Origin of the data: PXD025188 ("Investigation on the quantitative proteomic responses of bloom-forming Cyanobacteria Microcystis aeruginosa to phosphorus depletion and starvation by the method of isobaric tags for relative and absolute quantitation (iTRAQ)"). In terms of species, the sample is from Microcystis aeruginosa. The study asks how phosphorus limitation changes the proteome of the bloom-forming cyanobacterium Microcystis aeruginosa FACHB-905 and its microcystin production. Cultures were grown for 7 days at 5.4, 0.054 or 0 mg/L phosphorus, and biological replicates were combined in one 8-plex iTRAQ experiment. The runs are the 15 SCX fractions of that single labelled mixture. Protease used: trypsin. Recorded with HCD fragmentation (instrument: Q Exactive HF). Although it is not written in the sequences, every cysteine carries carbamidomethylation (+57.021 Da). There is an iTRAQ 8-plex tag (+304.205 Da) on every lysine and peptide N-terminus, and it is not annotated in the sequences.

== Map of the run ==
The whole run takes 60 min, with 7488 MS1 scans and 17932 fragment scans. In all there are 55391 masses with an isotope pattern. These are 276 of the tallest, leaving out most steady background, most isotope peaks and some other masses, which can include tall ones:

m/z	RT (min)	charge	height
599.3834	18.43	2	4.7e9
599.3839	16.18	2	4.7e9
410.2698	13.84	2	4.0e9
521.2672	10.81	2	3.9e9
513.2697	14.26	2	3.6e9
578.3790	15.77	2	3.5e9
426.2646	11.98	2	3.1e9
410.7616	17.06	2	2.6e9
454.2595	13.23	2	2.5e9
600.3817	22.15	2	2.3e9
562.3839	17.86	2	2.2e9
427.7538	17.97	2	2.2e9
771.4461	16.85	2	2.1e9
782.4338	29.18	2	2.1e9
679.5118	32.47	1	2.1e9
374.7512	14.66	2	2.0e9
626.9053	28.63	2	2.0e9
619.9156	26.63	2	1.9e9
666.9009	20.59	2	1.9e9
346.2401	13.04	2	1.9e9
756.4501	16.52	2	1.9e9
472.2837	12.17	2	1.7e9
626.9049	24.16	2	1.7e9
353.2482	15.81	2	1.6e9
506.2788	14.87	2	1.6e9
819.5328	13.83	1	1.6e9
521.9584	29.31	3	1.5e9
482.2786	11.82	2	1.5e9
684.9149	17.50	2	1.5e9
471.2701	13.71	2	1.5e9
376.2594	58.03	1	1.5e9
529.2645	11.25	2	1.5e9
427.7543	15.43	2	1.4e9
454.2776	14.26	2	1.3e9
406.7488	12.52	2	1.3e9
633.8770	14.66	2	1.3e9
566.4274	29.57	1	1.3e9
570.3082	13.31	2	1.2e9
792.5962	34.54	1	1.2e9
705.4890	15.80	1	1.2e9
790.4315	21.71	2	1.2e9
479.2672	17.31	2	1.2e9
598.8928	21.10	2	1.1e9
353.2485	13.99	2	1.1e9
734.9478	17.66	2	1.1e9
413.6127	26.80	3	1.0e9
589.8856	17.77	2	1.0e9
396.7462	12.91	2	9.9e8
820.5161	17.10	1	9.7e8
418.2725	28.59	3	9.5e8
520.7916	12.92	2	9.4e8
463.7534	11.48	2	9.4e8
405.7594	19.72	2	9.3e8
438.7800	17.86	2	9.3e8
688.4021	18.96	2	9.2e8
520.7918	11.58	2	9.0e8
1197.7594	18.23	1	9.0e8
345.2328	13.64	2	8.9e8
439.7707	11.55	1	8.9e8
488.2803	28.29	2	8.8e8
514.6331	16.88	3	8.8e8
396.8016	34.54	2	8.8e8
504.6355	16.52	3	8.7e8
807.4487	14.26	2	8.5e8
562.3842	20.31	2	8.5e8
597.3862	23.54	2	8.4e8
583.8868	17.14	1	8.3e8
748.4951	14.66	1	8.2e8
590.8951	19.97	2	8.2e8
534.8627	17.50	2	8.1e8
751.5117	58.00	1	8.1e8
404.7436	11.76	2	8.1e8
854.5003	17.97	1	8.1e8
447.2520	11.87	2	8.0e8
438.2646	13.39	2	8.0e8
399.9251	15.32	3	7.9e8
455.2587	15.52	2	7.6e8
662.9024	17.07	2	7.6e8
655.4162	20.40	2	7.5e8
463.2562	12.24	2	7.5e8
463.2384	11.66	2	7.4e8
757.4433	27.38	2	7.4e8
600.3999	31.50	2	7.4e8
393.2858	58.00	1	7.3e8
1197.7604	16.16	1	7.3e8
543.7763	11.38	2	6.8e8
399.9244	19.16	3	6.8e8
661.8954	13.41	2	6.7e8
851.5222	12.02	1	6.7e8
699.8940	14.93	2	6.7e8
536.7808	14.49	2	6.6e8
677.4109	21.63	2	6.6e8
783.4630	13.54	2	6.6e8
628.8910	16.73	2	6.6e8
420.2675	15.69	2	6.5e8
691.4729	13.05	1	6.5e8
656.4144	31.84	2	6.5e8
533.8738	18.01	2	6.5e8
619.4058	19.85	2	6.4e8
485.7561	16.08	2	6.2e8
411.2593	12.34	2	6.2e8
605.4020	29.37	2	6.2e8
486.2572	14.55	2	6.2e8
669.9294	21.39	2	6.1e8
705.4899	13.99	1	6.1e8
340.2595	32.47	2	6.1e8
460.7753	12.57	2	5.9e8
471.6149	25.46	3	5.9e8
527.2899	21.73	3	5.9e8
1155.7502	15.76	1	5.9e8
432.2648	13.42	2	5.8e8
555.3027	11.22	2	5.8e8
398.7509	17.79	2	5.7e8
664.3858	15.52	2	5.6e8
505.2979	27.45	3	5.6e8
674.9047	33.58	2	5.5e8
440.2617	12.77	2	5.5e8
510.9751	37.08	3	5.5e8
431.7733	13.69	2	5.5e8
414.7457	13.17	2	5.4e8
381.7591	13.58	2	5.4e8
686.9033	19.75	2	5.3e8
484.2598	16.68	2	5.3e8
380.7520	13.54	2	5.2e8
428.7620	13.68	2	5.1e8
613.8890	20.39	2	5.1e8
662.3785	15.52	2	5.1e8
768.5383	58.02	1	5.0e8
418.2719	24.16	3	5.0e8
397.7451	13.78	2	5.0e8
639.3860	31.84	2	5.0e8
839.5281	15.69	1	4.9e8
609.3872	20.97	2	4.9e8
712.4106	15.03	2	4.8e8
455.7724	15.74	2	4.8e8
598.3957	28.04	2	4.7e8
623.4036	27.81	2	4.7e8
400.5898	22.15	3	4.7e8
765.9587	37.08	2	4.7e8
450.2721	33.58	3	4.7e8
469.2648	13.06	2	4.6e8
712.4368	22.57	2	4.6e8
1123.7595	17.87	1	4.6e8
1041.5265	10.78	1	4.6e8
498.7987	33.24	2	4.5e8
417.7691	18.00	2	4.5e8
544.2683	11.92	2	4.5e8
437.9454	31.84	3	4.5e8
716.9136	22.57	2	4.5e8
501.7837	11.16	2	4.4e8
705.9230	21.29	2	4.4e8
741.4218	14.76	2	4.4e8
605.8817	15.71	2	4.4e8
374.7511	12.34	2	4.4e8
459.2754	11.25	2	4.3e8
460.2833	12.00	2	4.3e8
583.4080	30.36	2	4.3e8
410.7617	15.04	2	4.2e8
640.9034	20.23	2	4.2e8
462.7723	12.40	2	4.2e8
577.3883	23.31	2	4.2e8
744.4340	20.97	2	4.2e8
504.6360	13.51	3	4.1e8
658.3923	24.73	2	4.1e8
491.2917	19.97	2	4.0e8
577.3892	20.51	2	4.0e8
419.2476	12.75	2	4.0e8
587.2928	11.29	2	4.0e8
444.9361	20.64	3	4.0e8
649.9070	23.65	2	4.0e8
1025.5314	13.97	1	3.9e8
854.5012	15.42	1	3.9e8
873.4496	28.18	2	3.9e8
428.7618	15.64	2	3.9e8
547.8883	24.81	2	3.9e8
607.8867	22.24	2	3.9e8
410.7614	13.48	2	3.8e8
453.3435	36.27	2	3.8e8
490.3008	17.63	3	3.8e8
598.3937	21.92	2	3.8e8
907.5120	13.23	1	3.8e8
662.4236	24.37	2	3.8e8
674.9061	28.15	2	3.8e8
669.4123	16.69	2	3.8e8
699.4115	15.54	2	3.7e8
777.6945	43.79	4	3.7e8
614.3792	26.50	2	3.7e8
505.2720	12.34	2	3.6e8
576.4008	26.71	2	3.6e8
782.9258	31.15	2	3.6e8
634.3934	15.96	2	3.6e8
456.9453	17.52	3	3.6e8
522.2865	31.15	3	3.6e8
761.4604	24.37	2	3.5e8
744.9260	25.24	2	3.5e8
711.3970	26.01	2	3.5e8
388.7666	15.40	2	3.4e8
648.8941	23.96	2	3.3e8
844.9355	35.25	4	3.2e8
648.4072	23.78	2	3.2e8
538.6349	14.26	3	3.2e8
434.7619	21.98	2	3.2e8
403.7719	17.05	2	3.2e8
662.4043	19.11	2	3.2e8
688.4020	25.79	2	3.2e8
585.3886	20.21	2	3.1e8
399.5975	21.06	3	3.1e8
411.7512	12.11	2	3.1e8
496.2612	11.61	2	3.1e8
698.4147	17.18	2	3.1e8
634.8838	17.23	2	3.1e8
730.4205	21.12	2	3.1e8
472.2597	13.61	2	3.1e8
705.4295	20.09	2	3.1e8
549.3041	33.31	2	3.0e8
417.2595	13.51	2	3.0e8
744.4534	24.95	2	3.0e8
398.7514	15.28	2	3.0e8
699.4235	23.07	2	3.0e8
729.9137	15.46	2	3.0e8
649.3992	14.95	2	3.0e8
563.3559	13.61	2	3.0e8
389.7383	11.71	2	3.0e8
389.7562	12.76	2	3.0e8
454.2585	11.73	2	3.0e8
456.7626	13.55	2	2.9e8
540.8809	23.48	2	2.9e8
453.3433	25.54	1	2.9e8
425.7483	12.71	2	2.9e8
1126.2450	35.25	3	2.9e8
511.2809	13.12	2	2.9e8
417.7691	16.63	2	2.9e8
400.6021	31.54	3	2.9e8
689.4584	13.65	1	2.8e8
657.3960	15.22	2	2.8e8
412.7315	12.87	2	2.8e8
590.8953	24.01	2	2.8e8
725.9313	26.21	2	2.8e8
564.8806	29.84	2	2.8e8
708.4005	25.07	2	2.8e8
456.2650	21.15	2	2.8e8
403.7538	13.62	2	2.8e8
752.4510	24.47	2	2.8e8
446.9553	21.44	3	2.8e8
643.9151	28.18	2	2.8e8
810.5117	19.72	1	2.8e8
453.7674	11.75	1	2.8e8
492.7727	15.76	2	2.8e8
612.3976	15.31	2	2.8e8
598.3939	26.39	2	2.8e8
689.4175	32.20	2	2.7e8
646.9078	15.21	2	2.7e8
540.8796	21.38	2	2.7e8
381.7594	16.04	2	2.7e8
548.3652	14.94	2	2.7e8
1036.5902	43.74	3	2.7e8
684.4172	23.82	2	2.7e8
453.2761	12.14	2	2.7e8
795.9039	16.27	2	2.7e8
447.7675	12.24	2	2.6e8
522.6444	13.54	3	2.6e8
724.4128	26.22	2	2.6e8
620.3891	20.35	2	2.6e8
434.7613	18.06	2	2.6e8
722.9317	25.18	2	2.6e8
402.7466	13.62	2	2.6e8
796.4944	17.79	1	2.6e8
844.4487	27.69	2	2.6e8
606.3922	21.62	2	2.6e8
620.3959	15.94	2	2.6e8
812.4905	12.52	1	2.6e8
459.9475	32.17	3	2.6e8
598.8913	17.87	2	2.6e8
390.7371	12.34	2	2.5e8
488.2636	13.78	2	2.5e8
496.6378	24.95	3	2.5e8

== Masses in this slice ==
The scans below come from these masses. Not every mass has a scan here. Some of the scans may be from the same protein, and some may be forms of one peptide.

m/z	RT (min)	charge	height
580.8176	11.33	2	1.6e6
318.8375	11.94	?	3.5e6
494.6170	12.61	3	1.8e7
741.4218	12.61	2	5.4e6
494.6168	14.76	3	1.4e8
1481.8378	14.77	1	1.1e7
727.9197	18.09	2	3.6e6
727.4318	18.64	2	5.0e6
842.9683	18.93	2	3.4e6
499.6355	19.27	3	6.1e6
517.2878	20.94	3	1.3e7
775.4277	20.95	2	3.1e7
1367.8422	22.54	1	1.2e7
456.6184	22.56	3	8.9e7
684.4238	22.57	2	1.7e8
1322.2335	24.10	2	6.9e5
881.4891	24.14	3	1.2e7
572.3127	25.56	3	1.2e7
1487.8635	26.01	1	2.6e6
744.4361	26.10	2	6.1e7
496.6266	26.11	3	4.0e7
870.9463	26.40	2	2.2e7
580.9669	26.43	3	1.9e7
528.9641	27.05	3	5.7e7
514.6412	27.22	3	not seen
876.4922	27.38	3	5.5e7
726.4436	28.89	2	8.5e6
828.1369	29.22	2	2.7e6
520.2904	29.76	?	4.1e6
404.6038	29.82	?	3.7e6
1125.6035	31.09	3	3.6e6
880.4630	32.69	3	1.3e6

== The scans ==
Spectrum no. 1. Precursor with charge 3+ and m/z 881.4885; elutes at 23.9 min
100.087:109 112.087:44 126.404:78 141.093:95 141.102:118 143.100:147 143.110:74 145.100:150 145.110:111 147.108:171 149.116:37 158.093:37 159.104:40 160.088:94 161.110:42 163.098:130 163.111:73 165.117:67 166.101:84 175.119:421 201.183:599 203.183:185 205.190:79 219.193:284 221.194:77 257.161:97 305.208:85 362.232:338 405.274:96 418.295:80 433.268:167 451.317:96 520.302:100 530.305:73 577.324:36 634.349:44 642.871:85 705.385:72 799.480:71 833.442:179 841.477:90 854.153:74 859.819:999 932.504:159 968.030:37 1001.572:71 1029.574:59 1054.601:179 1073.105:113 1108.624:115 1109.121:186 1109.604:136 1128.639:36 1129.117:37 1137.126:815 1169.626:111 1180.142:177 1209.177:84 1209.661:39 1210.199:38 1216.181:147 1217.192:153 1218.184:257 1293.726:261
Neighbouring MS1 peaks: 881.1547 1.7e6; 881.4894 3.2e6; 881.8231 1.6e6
Peak assignments: y1 (175.119), y6 (530.305), y9 (799.480), y12 (1054.601), y15 (1293.726), b1 (362.232), b2 (433.268), b3 (520.302), b4 (577.324), b5 (634.349), b6 (705.385), b7 (833.442), b8 (932.504), y1-NH3 (158.093), y2-NH3 (257.161), y13-NH3 (1108.624), b10-CH4SO (1128.639), a2 (405.274), parent-CH4SO+++ (859.819), imm(R-NH3) (112.087)
Peptide candidates:
1. GASGGAQVIM(+15.99)RPAAPGTGVIAGGAVR with an M+1 precursor | 99%
Source protein: Small ribosomal subunit protein uS5 (rpsE, B0JHY7)

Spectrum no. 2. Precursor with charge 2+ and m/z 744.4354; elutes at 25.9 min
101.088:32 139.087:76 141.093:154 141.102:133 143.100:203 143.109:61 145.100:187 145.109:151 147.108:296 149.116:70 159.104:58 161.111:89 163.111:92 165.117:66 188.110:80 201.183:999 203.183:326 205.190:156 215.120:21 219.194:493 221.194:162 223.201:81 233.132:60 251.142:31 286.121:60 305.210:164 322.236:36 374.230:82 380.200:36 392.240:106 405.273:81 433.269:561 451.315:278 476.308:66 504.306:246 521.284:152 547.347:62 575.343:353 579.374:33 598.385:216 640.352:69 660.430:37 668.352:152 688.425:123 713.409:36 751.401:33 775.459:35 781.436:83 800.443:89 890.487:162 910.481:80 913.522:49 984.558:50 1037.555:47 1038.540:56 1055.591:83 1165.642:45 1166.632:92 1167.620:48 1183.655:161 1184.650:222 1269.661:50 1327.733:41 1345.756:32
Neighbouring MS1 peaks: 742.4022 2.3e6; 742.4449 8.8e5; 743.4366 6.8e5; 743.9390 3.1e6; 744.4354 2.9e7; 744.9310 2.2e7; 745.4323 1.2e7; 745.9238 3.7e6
Peak assignments: y1 (451.315), y2 (598.385), y3 (713.409), y4 (800.443), y5 (913.522), y6 (984.558), y7 (1055.591), b1 (433.269), b2 (504.306), b3 (575.343), b4 (688.425), b5 (775.459), b6 (890.487), b7 (1037.555), a1 (405.273), a2 (476.308), a3 (547.347), a4 (660.430), whole tag (305.210)
Peptide candidates:
1. QAAISDFK | 99%
Source protein: Large ribosomal subunit protein uL2 (rplB, B0JI00)

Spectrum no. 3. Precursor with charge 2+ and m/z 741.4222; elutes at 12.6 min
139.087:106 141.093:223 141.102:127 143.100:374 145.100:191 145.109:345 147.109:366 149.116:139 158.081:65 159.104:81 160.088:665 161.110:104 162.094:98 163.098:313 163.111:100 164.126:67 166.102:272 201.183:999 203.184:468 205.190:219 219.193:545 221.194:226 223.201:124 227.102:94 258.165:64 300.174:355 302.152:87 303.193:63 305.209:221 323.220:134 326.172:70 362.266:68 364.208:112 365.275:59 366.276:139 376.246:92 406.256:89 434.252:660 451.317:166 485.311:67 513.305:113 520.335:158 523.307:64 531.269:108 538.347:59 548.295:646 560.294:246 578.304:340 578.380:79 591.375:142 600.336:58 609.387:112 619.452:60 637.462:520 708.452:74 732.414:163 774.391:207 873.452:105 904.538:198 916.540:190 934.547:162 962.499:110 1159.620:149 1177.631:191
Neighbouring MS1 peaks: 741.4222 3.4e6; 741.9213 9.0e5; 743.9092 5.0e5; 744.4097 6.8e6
Peak assignments: y1 (451.317), y2 (538.347), y3 (609.387), y4 (708.452), y6 (934.547), b1 (434.252), b2 (548.295), b4 (774.391), b5 (873.452), y2-H2O (520.335), y3-H2O (591.375), y6-H2O (916.540), b2-NH3 (531.269), a1 (406.256), parent-H2O++ (732.414), int. PEV (326.172), whole tag (305.209)
Peptide candidates:
1. ENPEVASK | 99%
Source protein: Tic22-like protein (MAE_38380, B0JPT6)

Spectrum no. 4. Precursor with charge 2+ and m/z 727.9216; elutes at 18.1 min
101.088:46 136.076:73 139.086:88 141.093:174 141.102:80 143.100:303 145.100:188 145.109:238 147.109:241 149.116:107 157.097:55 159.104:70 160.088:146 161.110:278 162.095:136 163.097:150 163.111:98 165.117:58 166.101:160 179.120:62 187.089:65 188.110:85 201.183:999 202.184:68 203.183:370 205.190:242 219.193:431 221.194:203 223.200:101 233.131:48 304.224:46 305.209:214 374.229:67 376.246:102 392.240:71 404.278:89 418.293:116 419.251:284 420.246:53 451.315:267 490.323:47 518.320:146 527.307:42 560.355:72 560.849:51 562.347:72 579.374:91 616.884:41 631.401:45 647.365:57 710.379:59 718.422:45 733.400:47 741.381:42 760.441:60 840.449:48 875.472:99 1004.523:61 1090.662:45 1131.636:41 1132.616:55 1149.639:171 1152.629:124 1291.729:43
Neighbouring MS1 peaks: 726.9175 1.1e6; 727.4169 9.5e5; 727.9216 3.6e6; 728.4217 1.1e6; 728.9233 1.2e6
Peak assignments: y1 (451.315), y2 (579.374), b1 (419.251), b2 (518.320), b3 (631.401), b4 (760.441), b5 (875.472), y2-NH3 (562.347), a2 (490.323), parent-H2O++ (718.422), whole tag (305.209)
Peptide candidates:
1. NVLEDQK with an M+1 precursor | 85%
Source protein: Aminomethyltransferase (gcvT, B0JJ08)

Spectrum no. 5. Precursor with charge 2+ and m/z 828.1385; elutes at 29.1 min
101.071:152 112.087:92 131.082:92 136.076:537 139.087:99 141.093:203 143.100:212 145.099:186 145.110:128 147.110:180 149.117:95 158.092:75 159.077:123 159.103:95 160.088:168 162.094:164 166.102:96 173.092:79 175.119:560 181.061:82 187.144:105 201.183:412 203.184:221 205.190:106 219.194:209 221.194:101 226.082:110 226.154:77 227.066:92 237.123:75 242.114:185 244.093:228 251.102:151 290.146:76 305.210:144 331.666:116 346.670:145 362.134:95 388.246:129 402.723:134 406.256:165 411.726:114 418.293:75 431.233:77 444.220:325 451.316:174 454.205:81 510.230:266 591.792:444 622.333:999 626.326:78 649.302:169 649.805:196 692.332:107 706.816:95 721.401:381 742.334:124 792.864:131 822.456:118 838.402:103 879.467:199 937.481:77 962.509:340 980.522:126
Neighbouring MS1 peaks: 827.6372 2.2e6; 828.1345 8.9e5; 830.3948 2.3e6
Peak assignments: none
Peptide candidates: no confident match

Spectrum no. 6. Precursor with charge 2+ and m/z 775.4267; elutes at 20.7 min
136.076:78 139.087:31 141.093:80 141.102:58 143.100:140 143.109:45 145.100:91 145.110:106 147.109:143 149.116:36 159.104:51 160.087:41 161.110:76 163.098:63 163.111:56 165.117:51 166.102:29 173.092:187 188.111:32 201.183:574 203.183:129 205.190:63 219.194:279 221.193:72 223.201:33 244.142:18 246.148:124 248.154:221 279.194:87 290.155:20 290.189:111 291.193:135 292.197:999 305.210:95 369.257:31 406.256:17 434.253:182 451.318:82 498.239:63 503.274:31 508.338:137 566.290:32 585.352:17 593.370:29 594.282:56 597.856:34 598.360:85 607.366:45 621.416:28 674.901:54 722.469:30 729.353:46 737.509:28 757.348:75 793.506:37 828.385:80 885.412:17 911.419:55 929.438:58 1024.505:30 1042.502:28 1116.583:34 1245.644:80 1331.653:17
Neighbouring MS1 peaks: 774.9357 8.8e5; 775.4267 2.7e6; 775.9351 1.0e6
Peak assignments: y1 (451.318), y2 (508.338), y3 (621.416), y4 (722.469), y5 (793.506), b1 (434.253), b2 (594.282), b3 (757.348), b4 (828.385), b5 (929.438), b6 (1042.502), b5-H2O (911.419), b6-H2O (1024.505), a1 (406.256), a2 (566.290), a3 (729.353), imm(Y) (136.076), whole tag (305.210)
Peptide candidates:
1. ECYATIGK | 99%
Source protein: Large ribosomal subunit protein uL2 (rplB, B0JI00)

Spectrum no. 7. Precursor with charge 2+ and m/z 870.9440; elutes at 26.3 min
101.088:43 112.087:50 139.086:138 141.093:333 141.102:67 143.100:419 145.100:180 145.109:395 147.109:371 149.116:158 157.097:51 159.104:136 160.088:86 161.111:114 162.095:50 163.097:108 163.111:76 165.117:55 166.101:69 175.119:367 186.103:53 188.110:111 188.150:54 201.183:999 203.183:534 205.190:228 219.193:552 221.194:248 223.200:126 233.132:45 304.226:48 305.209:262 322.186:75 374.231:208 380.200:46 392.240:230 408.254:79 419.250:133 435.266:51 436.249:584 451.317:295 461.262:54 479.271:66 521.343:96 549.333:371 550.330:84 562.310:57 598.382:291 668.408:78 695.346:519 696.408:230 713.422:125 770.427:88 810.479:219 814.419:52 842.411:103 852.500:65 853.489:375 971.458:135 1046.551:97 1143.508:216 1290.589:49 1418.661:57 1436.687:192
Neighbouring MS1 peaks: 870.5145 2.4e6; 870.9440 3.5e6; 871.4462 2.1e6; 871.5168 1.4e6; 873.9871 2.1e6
Peak assignments: y1 (451.317), y2 (598.382), y3 (713.422), y4 (770.427), y6 (1046.551), b1 (392.240), b2 (479.271), b4 (695.346), b5 (842.411), b6 (971.458), b8 (1143.508), b9 (1290.589), b2-H2O (461.262), b3-H2O (562.310), a5 (814.419), whole tag (305.209)
Peptide candidates:
1. SSTDFEGDFK | 99%
Source protein: Photosystem II extrinsic protein O (psbO, B0JTE4)

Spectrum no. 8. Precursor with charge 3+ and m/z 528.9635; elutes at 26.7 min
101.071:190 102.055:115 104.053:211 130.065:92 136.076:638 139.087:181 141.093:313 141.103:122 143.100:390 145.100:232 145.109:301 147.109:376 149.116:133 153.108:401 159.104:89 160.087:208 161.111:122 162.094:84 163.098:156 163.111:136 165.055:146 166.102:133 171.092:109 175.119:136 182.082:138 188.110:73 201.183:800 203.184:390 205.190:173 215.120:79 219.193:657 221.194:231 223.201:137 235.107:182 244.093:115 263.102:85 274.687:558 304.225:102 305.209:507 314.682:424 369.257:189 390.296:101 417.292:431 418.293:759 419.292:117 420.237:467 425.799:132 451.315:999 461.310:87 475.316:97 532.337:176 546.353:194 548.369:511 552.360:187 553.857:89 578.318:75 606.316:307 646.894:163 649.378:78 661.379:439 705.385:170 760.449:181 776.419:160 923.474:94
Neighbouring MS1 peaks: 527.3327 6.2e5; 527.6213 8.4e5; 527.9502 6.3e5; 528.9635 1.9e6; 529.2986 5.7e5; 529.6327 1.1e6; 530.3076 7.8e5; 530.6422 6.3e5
Peak assignments: y1 (451.315), y2 (548.369), y2++ (274.687), b1 (418.293), b2 (546.353), b3 (661.379), b5 (923.474), a1 (390.296), imm(Q) (101.071), whole tag (305.209)
Peptide candidates:
1. LQDFDNPK | 80%
Source protein: Uncharacterized protein (MAE_03400, B0JMZ8), if the peptide is right

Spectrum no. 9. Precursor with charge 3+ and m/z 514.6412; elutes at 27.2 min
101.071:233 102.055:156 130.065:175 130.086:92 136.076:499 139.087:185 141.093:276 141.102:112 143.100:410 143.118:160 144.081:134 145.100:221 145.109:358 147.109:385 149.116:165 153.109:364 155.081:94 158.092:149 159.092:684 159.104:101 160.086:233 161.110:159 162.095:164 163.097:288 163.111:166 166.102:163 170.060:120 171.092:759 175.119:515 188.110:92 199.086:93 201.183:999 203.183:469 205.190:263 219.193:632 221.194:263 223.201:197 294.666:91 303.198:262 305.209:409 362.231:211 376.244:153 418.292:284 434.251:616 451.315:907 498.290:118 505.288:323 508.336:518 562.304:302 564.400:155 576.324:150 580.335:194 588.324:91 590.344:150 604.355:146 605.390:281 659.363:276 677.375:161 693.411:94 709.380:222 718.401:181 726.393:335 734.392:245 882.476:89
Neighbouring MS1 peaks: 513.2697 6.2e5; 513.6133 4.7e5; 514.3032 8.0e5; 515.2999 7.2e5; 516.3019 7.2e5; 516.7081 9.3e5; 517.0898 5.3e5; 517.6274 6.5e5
Peak assignments: y1 (451.315), y2 (508.336), y3 (605.390), y3++ (303.198), b1 (434.251), b2 (505.288), b3 (576.324), b4 (677.375), b4-H2O (659.363), imm(E) (102.055), whole tag (305.209)
Peptide candidates:
1. EAATFIPGK | 99%
Source protein: Photosystem II extrinsic protein O (psbO, B0JTE4)

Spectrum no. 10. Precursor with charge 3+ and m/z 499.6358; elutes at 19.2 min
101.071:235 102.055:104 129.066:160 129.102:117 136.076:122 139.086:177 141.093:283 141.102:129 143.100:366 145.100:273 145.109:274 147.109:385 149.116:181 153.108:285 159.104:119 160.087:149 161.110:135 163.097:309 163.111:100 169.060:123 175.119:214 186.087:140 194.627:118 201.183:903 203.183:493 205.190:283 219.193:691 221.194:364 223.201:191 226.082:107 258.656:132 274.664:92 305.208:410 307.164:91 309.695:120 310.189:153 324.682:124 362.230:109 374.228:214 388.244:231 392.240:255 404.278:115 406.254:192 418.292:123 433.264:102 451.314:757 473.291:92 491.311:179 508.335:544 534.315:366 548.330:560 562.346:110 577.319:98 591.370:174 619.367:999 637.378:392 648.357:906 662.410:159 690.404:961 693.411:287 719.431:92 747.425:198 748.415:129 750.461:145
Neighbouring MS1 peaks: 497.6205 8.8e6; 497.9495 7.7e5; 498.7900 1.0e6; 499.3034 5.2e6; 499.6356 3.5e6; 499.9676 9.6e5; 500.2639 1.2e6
Peak assignments: y1 (451.314), y2 (508.335), y4 (693.411), b1 (392.240), b2 (491.311), b3 (548.330), b4 (619.367), b5 (690.404), y3-NH3++ (310.189), a4 (591.370), a5 (662.410), imm(Q) (101.071), whole tag (305.208)
Peptide candidates:
1. SVGAAIGQGK with an M+1 precursor | 90%
2. SVGAAIGQ(+0.98)GK | 10%
Source protein: Phosphoenolpyruvate synthase (MAE_02620, B0JM67)

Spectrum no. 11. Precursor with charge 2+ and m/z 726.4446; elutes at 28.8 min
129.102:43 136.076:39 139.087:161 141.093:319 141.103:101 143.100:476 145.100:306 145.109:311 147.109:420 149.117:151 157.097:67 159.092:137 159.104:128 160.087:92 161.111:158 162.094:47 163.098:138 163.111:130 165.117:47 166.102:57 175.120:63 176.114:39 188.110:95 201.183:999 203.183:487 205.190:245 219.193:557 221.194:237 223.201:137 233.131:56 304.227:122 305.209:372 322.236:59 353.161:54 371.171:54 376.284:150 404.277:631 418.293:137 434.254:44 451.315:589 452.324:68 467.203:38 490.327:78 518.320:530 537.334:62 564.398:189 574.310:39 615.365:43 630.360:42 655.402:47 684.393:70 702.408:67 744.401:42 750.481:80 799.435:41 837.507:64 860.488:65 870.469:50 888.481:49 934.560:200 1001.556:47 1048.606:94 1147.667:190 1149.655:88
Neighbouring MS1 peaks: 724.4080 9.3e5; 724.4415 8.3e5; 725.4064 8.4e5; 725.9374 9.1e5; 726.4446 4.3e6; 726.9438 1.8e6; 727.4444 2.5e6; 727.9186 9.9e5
Peak assignments: y1 (451.315), y2 (564.398), y3 (750.481), y4 (837.507), y5 (934.560), y6 (1048.606), b1 (404.277), b2 (518.320), b4 (702.408), b5 (888.481), b6 (1001.556), b4-H2O (684.393), b5-H2O (870.469), a1 (376.284), a2 (490.327), a5 (860.488), int. PSW-H2O (353.161), int. PSW (371.171), imm(W) (159.092), whole tag (305.209)
Peptide candidates:
1. VNPSWLK | 95%
Source protein: Tetratricopeptide repeat protein (MAE_20820, B0JXS7)

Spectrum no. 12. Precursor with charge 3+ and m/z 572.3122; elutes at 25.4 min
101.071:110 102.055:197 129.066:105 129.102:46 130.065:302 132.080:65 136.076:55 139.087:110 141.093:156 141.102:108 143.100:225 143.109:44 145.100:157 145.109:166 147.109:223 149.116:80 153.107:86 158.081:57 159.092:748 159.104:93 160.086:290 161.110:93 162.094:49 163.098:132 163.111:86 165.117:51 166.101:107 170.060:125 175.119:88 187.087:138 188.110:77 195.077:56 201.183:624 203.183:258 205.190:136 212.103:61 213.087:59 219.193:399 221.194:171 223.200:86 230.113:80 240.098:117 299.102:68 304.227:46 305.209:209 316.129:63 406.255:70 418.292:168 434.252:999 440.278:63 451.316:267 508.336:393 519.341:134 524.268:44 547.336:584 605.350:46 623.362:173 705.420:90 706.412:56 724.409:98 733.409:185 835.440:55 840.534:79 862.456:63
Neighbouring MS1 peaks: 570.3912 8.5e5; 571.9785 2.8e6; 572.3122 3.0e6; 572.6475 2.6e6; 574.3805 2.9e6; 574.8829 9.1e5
Peak assignments: y1 (451.316), y2 (508.336), y3 (623.362), y4 (724.409), b1 (434.252), b2 (547.336), b3 (733.409), b4 (862.456), y3-H2O (605.350), y5-NH3 (835.440), a1 (406.255), a2 (519.341), a3 (705.420), imm(Q) (101.071), imm(E) (102.055), imm(W) (159.092), whole tag (305.209)
Peptide candidates:
1. EIWEQTDGK with an M+1 precursor | 98%
Source protein: cysteine synthase (cysM, B0JSI1)

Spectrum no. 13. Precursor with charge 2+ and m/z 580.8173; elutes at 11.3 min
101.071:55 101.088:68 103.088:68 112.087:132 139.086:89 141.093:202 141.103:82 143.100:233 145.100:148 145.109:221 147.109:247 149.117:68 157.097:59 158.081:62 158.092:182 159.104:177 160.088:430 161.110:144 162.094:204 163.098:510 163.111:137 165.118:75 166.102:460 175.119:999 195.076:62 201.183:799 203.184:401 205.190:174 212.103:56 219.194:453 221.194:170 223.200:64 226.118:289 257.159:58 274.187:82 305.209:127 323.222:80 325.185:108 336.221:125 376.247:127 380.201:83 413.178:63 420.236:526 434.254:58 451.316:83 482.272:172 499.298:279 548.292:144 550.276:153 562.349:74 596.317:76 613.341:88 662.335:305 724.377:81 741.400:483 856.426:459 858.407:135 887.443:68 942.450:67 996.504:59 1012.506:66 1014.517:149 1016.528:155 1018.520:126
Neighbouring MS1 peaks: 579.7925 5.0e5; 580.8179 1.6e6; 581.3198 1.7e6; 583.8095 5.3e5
Peak assignments: y1 (175.119), y2 (274.187), y4 (499.298), y5 (613.341), y6 (741.400), b1 (420.236), b2 (548.292), b3 (662.335), b5 (887.443), y1-NH3 (158.092), y2-NH3 (257.159), y4-NH3 (482.272), y5-NH3 (596.317), y6-NH3 (724.377), int. PQV (325.185), imm(Q) (101.071), imm(R-NH3) (112.087), whole tag (305.209)
Peptide candidates:
1. DQNPQVR | 95%
Source protein: cysteine synthase (cysM, B0JSI1)

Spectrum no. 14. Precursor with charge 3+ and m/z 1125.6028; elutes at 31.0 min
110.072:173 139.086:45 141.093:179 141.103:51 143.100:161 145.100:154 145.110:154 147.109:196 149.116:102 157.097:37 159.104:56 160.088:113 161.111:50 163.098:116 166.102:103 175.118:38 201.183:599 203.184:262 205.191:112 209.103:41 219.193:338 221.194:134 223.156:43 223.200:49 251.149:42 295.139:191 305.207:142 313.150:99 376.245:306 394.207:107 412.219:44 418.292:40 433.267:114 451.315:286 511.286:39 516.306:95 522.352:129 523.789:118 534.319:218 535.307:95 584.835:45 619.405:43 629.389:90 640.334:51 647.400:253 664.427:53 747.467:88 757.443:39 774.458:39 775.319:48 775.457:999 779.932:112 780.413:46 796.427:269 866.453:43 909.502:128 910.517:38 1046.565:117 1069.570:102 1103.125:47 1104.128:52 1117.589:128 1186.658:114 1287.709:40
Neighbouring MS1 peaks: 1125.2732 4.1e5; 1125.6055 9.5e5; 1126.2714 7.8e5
Peak assignments: y1 (451.315), y2 (522.352), y4 (796.427), y5 (909.502), y6 (1046.565), y6++ (523.789), y7 (1117.589), y9 (1287.709), y12++ (779.932), b1 (376.245), b2 (433.267), b3 (534.319), b4 (647.400), b5 (775.457), b10 (1186.658), b3-H2O (516.306), b4-H2O (629.389), b5-H2O (757.443), b9-H2O (1069.570), a4 (619.405), a5 (747.467), int. AH (209.103), int. HI-CO (223.156), int. HI (251.149), int. PGGT (313.150), int. PGGTV (412.219), int. PGGTVV (511.286), imm(H) (110.072)
Peptide candidates:
1. AGTLQPGGTVVEGTAGN(+0.98)TGIGLAHICNAK with an M+1 precursor | 65%
2. AGTLQPGGTVVEGTAGNTGIGLAHICNAK with an M+2 precursor | 25%
Source protein: cysteine synthase (cysM, B0JSI1)

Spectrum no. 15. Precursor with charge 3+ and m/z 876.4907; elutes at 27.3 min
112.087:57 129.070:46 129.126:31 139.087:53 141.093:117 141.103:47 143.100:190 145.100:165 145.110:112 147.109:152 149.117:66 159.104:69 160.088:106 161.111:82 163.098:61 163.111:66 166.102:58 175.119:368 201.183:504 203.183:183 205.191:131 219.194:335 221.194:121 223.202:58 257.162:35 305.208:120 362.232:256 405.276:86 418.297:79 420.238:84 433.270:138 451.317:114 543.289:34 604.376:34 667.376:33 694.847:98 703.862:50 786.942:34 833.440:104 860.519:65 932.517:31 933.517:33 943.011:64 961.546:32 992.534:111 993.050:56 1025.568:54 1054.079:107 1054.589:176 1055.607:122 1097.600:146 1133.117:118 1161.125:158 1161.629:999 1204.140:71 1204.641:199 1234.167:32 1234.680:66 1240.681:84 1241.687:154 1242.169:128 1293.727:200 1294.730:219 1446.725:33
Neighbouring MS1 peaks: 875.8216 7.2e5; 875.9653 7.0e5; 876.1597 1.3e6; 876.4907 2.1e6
Peak assignments: y1 (175.119), y12 (1054.589), y15 (1293.727), b1 (362.232), b2 (433.270), b7 (833.440), b8 (932.517), y2-NH3 (257.162), a2 (405.276), imm(R-NH3) (112.087), b8 isotope (933.517), y15 isotope (1294.730)
Peptide candidates:
1. GASGGAQVIMRPAAPGTGVIAGGAVR with an M+2 precursor | 60%
Source protein: Small ribosomal subunit protein uS5 (rpsE, B0JHY7), if the peptide is right

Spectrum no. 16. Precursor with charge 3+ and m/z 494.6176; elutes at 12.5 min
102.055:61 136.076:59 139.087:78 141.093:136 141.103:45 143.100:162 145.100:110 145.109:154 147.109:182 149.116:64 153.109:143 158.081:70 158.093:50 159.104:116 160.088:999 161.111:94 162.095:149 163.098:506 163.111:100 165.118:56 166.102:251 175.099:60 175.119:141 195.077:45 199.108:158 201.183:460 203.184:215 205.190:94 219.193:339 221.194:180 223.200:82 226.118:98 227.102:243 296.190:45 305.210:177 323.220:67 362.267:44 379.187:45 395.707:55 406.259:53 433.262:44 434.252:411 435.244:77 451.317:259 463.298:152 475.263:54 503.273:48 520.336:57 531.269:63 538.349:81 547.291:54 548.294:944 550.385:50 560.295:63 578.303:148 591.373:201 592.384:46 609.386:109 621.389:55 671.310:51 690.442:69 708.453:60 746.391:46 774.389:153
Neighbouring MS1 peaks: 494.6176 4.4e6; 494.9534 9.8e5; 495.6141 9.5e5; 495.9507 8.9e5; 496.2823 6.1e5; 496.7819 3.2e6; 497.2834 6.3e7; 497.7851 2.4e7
Same neutral mass as scan 3, in a different charge state and at about the same time. Shared peaks include scan 3's b1, b2, b4, y1, y2, y3 and y4.
Peak assignments: y1 (451.317), y2 (538.349), y3 (609.386), y4 (708.453), b1 (434.252), b2 (548.294), b4 (774.389), y2-H2O (520.336), y3-H2O (591.373), y3-H2O++ (296.190), y4-H2O (690.442), b2-NH3 (531.269), a1 (406.259), a4 (746.391), imm(E) (102.055), whole tag (305.210)
Peptide candidates:
1. ENPEVASK | 99%
Source protein: Tic22-like protein (MAE_38380, B0JPT6)

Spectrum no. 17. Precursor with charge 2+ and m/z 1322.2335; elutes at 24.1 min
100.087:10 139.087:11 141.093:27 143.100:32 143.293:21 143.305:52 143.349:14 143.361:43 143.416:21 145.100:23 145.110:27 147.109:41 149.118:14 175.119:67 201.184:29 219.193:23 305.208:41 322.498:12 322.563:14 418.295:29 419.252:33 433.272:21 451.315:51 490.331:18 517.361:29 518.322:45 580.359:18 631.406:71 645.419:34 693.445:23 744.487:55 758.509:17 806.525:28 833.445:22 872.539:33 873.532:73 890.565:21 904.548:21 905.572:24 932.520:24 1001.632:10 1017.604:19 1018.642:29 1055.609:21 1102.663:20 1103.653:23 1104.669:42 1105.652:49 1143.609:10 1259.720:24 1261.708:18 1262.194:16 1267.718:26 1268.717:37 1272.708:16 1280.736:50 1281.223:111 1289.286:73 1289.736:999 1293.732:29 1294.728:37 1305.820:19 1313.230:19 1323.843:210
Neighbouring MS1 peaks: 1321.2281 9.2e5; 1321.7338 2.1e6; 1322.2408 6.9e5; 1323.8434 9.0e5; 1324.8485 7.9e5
Peak assignments: y1 (175.119), y15 (1293.732), b2 (433.272), b7 (833.445), b8 (932.520), y15 isotope (1294.728)
Peptide candidates:
1. GASGGAQVIM(+15.99)RPAAPGTGVIAGGAVR with an M+2 precursor | 60%
Source protein: Small ribosomal subunit protein uS5 (rpsE, B0JHY7), if the peptide is right

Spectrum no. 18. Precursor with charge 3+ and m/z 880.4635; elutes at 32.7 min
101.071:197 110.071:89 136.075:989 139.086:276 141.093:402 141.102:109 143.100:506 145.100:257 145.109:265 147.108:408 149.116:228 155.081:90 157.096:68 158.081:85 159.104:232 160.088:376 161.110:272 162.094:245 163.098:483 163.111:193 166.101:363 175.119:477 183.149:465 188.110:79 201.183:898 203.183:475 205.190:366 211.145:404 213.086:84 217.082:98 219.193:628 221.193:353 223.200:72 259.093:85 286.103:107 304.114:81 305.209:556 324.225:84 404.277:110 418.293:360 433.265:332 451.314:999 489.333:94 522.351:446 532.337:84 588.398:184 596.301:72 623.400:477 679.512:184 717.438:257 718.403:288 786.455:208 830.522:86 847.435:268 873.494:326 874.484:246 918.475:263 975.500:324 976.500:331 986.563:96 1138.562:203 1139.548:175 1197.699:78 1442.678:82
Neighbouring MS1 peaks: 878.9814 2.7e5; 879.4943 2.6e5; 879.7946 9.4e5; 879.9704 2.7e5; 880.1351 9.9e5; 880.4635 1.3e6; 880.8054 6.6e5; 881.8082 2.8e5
Peak assignments: y1 (451.314), y2 (522.351), y3 (623.400), y4 (786.455), y5 (873.494), y6 (986.563), b1 (433.265), b4 (718.403), b5 (847.435), b6 (918.475), b7 (975.500), b8 (1138.562), int. SDT-H2O (286.103), int. SDT (304.114), int. PIL (324.225), imm(Q) (101.071), imm(Y) (136.075), whole tag (305.209), b7 isotope (976.500)
Peptide candidates:
1. QGLDEAGYSDTPILSYTAK with an M+2 precursor | 99%
Source protein: Delta-aminolevulinic acid dehydratase (hemB, B0JQT0)

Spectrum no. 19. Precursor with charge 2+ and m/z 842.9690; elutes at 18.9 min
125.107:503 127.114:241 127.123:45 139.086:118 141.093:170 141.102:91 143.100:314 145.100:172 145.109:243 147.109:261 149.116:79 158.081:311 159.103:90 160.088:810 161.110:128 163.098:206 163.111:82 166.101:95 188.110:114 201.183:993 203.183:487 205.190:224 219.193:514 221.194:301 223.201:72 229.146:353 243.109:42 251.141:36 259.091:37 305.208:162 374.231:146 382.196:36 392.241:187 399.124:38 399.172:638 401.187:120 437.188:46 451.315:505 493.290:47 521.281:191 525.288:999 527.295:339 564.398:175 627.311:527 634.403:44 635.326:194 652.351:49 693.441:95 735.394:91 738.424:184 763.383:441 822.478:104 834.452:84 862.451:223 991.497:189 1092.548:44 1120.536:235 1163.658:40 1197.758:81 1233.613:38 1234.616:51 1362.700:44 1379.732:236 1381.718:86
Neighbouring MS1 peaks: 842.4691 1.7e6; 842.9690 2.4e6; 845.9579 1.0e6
Peak assignments: y1 (451.315), y2 (564.398), y3 (693.441), y4 (822.478), y7 (1163.658), b1 (392.241), b2 (521.281), b3 (635.326), b4 (763.383), b5 (862.451), b6 (991.497), b7 (1120.536), b8 (1233.613), a2 (493.290), a5 (834.452), whole tag (305.208), b8 isotope (1234.616)
Peptide candidates:
1. SENQVEEIK with an M+1 precursor | 99%
Source protein: Ribonuclease II (MAE_46880, B0JUR2)

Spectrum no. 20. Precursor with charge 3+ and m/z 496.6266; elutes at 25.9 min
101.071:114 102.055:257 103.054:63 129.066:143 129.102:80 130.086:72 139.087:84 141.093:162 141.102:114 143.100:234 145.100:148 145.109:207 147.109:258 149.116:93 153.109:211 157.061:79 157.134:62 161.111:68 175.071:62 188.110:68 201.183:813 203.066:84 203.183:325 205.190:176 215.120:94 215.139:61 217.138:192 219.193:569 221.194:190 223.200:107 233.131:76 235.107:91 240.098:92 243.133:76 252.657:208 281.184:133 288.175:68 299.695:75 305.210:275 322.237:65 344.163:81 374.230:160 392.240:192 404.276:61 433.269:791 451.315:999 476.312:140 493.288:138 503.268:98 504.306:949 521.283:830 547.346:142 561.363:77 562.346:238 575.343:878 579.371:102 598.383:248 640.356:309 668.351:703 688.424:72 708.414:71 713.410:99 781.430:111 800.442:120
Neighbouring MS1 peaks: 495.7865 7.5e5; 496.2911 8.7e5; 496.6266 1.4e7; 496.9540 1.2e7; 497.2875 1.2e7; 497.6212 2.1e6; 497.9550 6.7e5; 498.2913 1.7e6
Same neutral mass as scan 2, at another charge and at about the same time. Recurring here: that scan's b1, b2, b3, b4, y1, y2, y3 and y4.
Peak assignments: y1 (451.315), y2 (598.383), y2++ (299.695), y3 (713.410), y4 (800.442), b1 (433.269), b2 (504.306), b3 (575.343), b4 (688.424), a2 (476.312), a3 (547.346), imm(Q) (101.071), whole tag (305.210)
Peptide candidates:
1. QAAISDFK | 99%
Source protein: Large ribosomal subunit protein uL2 (rplB, B0JI00)

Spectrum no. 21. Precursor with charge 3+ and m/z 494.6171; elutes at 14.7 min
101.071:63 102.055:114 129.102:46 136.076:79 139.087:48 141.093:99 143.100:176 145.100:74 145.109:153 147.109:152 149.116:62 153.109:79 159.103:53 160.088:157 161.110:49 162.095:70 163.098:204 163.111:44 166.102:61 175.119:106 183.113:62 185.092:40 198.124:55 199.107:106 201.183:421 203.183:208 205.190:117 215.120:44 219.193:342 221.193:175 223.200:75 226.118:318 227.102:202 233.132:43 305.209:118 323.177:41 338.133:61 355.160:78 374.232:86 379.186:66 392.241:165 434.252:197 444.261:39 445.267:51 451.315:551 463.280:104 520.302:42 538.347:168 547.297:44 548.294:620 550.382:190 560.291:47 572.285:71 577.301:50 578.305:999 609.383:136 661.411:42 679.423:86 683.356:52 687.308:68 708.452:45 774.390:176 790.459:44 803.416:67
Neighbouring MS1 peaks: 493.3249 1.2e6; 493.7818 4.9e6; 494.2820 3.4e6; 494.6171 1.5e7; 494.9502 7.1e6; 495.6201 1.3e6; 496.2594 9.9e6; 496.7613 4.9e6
Same neutral mass as scan 3, in a different charge state, but 2 min later. The peaks in common include that scan's b1, b2, b4, y1, y2, y3 and y4.
Peak assignments: y1 (451.315), y2 (538.347), y3 (609.383), y4 (708.452), b1 (434.252), b2 (548.294), b4 (774.390), a2 (520.302), imm(E) (102.055), whole tag (305.209)
Peptide candidates:
1. ENPEVASK | 95%
Source protein: Tic22-like protein (MAE_38380, B0JPT6)

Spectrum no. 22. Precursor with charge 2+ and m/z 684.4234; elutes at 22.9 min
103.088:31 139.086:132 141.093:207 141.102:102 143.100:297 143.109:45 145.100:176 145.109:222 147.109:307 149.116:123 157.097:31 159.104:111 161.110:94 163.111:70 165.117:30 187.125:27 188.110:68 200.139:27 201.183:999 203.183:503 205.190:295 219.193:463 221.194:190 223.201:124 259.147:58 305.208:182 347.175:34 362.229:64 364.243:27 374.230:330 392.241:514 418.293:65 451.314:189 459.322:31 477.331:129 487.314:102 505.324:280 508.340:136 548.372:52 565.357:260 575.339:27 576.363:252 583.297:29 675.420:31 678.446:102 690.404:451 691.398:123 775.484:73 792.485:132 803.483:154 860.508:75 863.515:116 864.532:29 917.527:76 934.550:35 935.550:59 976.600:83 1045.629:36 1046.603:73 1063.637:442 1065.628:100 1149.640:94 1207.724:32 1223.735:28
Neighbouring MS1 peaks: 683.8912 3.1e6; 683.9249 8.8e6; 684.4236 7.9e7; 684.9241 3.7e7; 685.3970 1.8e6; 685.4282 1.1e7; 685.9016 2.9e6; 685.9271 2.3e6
Peak assignments: y1 (451.314), y2 (508.340), y3 (565.357), y4 (678.446), y5 (792.485), y6 (863.515), y7 (976.600), b1 (392.241), b2 (505.324), b3 (576.363), b4 (690.404), b5 (803.483), b6 (860.508), b7 (917.527), b2-H2O (487.314), a1 (364.243), a2 (477.331), a3 (548.372), parent-H2O++ (675.420), whole tag (305.208)
Peptide candidates:
1. SLANLGGK | 98%
Source protein: ATP synthase subunit b (atpF, B0JWU9)

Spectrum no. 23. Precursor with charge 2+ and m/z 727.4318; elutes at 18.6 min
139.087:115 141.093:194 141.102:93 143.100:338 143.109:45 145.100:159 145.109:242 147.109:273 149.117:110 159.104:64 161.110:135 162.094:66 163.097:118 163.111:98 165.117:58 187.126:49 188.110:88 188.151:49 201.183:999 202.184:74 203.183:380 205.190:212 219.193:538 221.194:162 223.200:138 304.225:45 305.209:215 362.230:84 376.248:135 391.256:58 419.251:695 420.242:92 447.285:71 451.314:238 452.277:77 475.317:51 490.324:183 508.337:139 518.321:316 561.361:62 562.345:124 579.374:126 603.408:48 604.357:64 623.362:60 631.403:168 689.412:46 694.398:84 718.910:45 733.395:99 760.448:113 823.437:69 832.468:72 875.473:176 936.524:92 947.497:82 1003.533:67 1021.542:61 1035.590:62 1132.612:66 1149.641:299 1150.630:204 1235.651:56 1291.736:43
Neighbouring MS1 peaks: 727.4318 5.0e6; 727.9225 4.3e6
Peak assignments: y1 (451.314), y2 (579.374), y3 (694.398), y4 (823.437), y5 (936.524), y6 (1035.590), b1 (419.251), b2 (518.321), b3 (631.403), b4 (760.448), b5 (875.473), b6 (1003.533), y2-H2O (561.361), y2-NH3 (562.345), a1 (391.256), a2 (490.324), a3 (603.408), parent-NH3++ (718.910), whole tag (305.209)
Peptide candidates:
1. NVLEDQK | 90%
Source protein: Aminomethyltransferase (gcvT, B0JJ08)

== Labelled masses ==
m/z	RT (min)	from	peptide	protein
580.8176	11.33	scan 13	DQNPQVR	cysM
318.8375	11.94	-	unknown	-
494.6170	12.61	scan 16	ENPEVASK	Tic22-like protein (B0JPT6)
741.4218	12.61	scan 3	ENPEVASK	Tic22-like protein (B0JPT6)
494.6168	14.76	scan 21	ENPEVASK	Tic22-like protein (B0JPT6)
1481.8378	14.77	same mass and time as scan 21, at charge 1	ENPEVASK	Tic22-like protein (B0JPT6)
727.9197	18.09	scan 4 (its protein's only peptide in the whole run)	NVLEDQK with an M+1 precursor	gcvT (rests on one peptide)
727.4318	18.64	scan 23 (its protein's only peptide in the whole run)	NVLEDQK	gcvT (rests on one peptide)
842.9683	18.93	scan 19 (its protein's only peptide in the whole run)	SENQVEEIK with an M+1 precursor	Ribonuclease II (B0JUR2) (rests on one peptide)
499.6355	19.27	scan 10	SVGAAIGQGK with an M+1 precursor	Phosphoenolpyruvate synthase (B0JM67)
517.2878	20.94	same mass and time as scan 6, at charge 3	ECYATIGK	rplB
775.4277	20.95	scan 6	ECYATIGK	rplB
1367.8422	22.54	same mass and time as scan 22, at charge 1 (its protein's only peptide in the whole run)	SLANLGGK	atpF (rests on one peptide)
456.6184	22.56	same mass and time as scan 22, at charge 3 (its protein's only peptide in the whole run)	SLANLGGK	atpF (rests on one peptide)
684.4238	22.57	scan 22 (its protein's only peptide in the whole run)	SLANLGGK	atpF (rests on one peptide)
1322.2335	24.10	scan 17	GASGGAQVIM(+15.99)RPAAPGTGVIAGGAVR with an M+2 precursor (uncertain)	rpsE, if the peptide is right
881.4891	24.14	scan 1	GASGGAQVIM(+15.99)RPAAPGTGVIAGGAVR with an M+1 precursor	rpsE
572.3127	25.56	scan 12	EIWEQTDGK with an M+1 precursor	cysM
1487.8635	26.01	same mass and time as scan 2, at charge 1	QAAISDFK	rplB
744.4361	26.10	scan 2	QAAISDFK	rplB
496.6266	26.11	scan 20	QAAISDFK	rplB
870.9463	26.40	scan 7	SSTDFEGDFK	psbO
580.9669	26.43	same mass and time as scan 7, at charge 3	SSTDFEGDFK	psbO
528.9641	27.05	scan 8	LQDFDNPK (uncertain)	Uncharacterized protein (B0JMZ8), if the peptide is right
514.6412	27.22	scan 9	EAATFIPGK	psbO
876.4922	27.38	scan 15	GASGGAQVIMRPAAPGTGVIAGGAVR with an M+2 precursor (uncertain)	rpsE, if the peptide is right
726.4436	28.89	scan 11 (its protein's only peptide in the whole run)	VNPSWLK	Tetratricopeptide repeat protein (B0JXS7) (rests on one peptide)
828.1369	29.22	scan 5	unknown	-
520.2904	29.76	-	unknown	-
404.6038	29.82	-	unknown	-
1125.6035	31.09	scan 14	AGTLQPGGTVVEGTAGN(+0.98)TGIGLAHICNAK with an M+1 precursor (uncertain)	cysM
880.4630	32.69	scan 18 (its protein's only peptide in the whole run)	QGLDEAGYSDTPILSYTAK with an M+2 precursor	hemB (rests on one peptide)

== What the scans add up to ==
- Scans 2, 6 and 20: 2 peptides of Large ribosomal subunit protein uL2 (rplB, B0JI00). These scans cover residues 15-22 and 187-194 of its 277 residues.
- Scans 7 and 9: 2 peptides of Photosystem II extrinsic protein O (psbO, B0JTE4). These scans cover residues 90-98 and 167-176 of its 277 residues.
- Scans 12, 13 and 14: 3 peptides of cysteine synthase (cysM, B0JSI1). These scans cover residues 58-86, 163-171 and 194-200 of its 322 residues.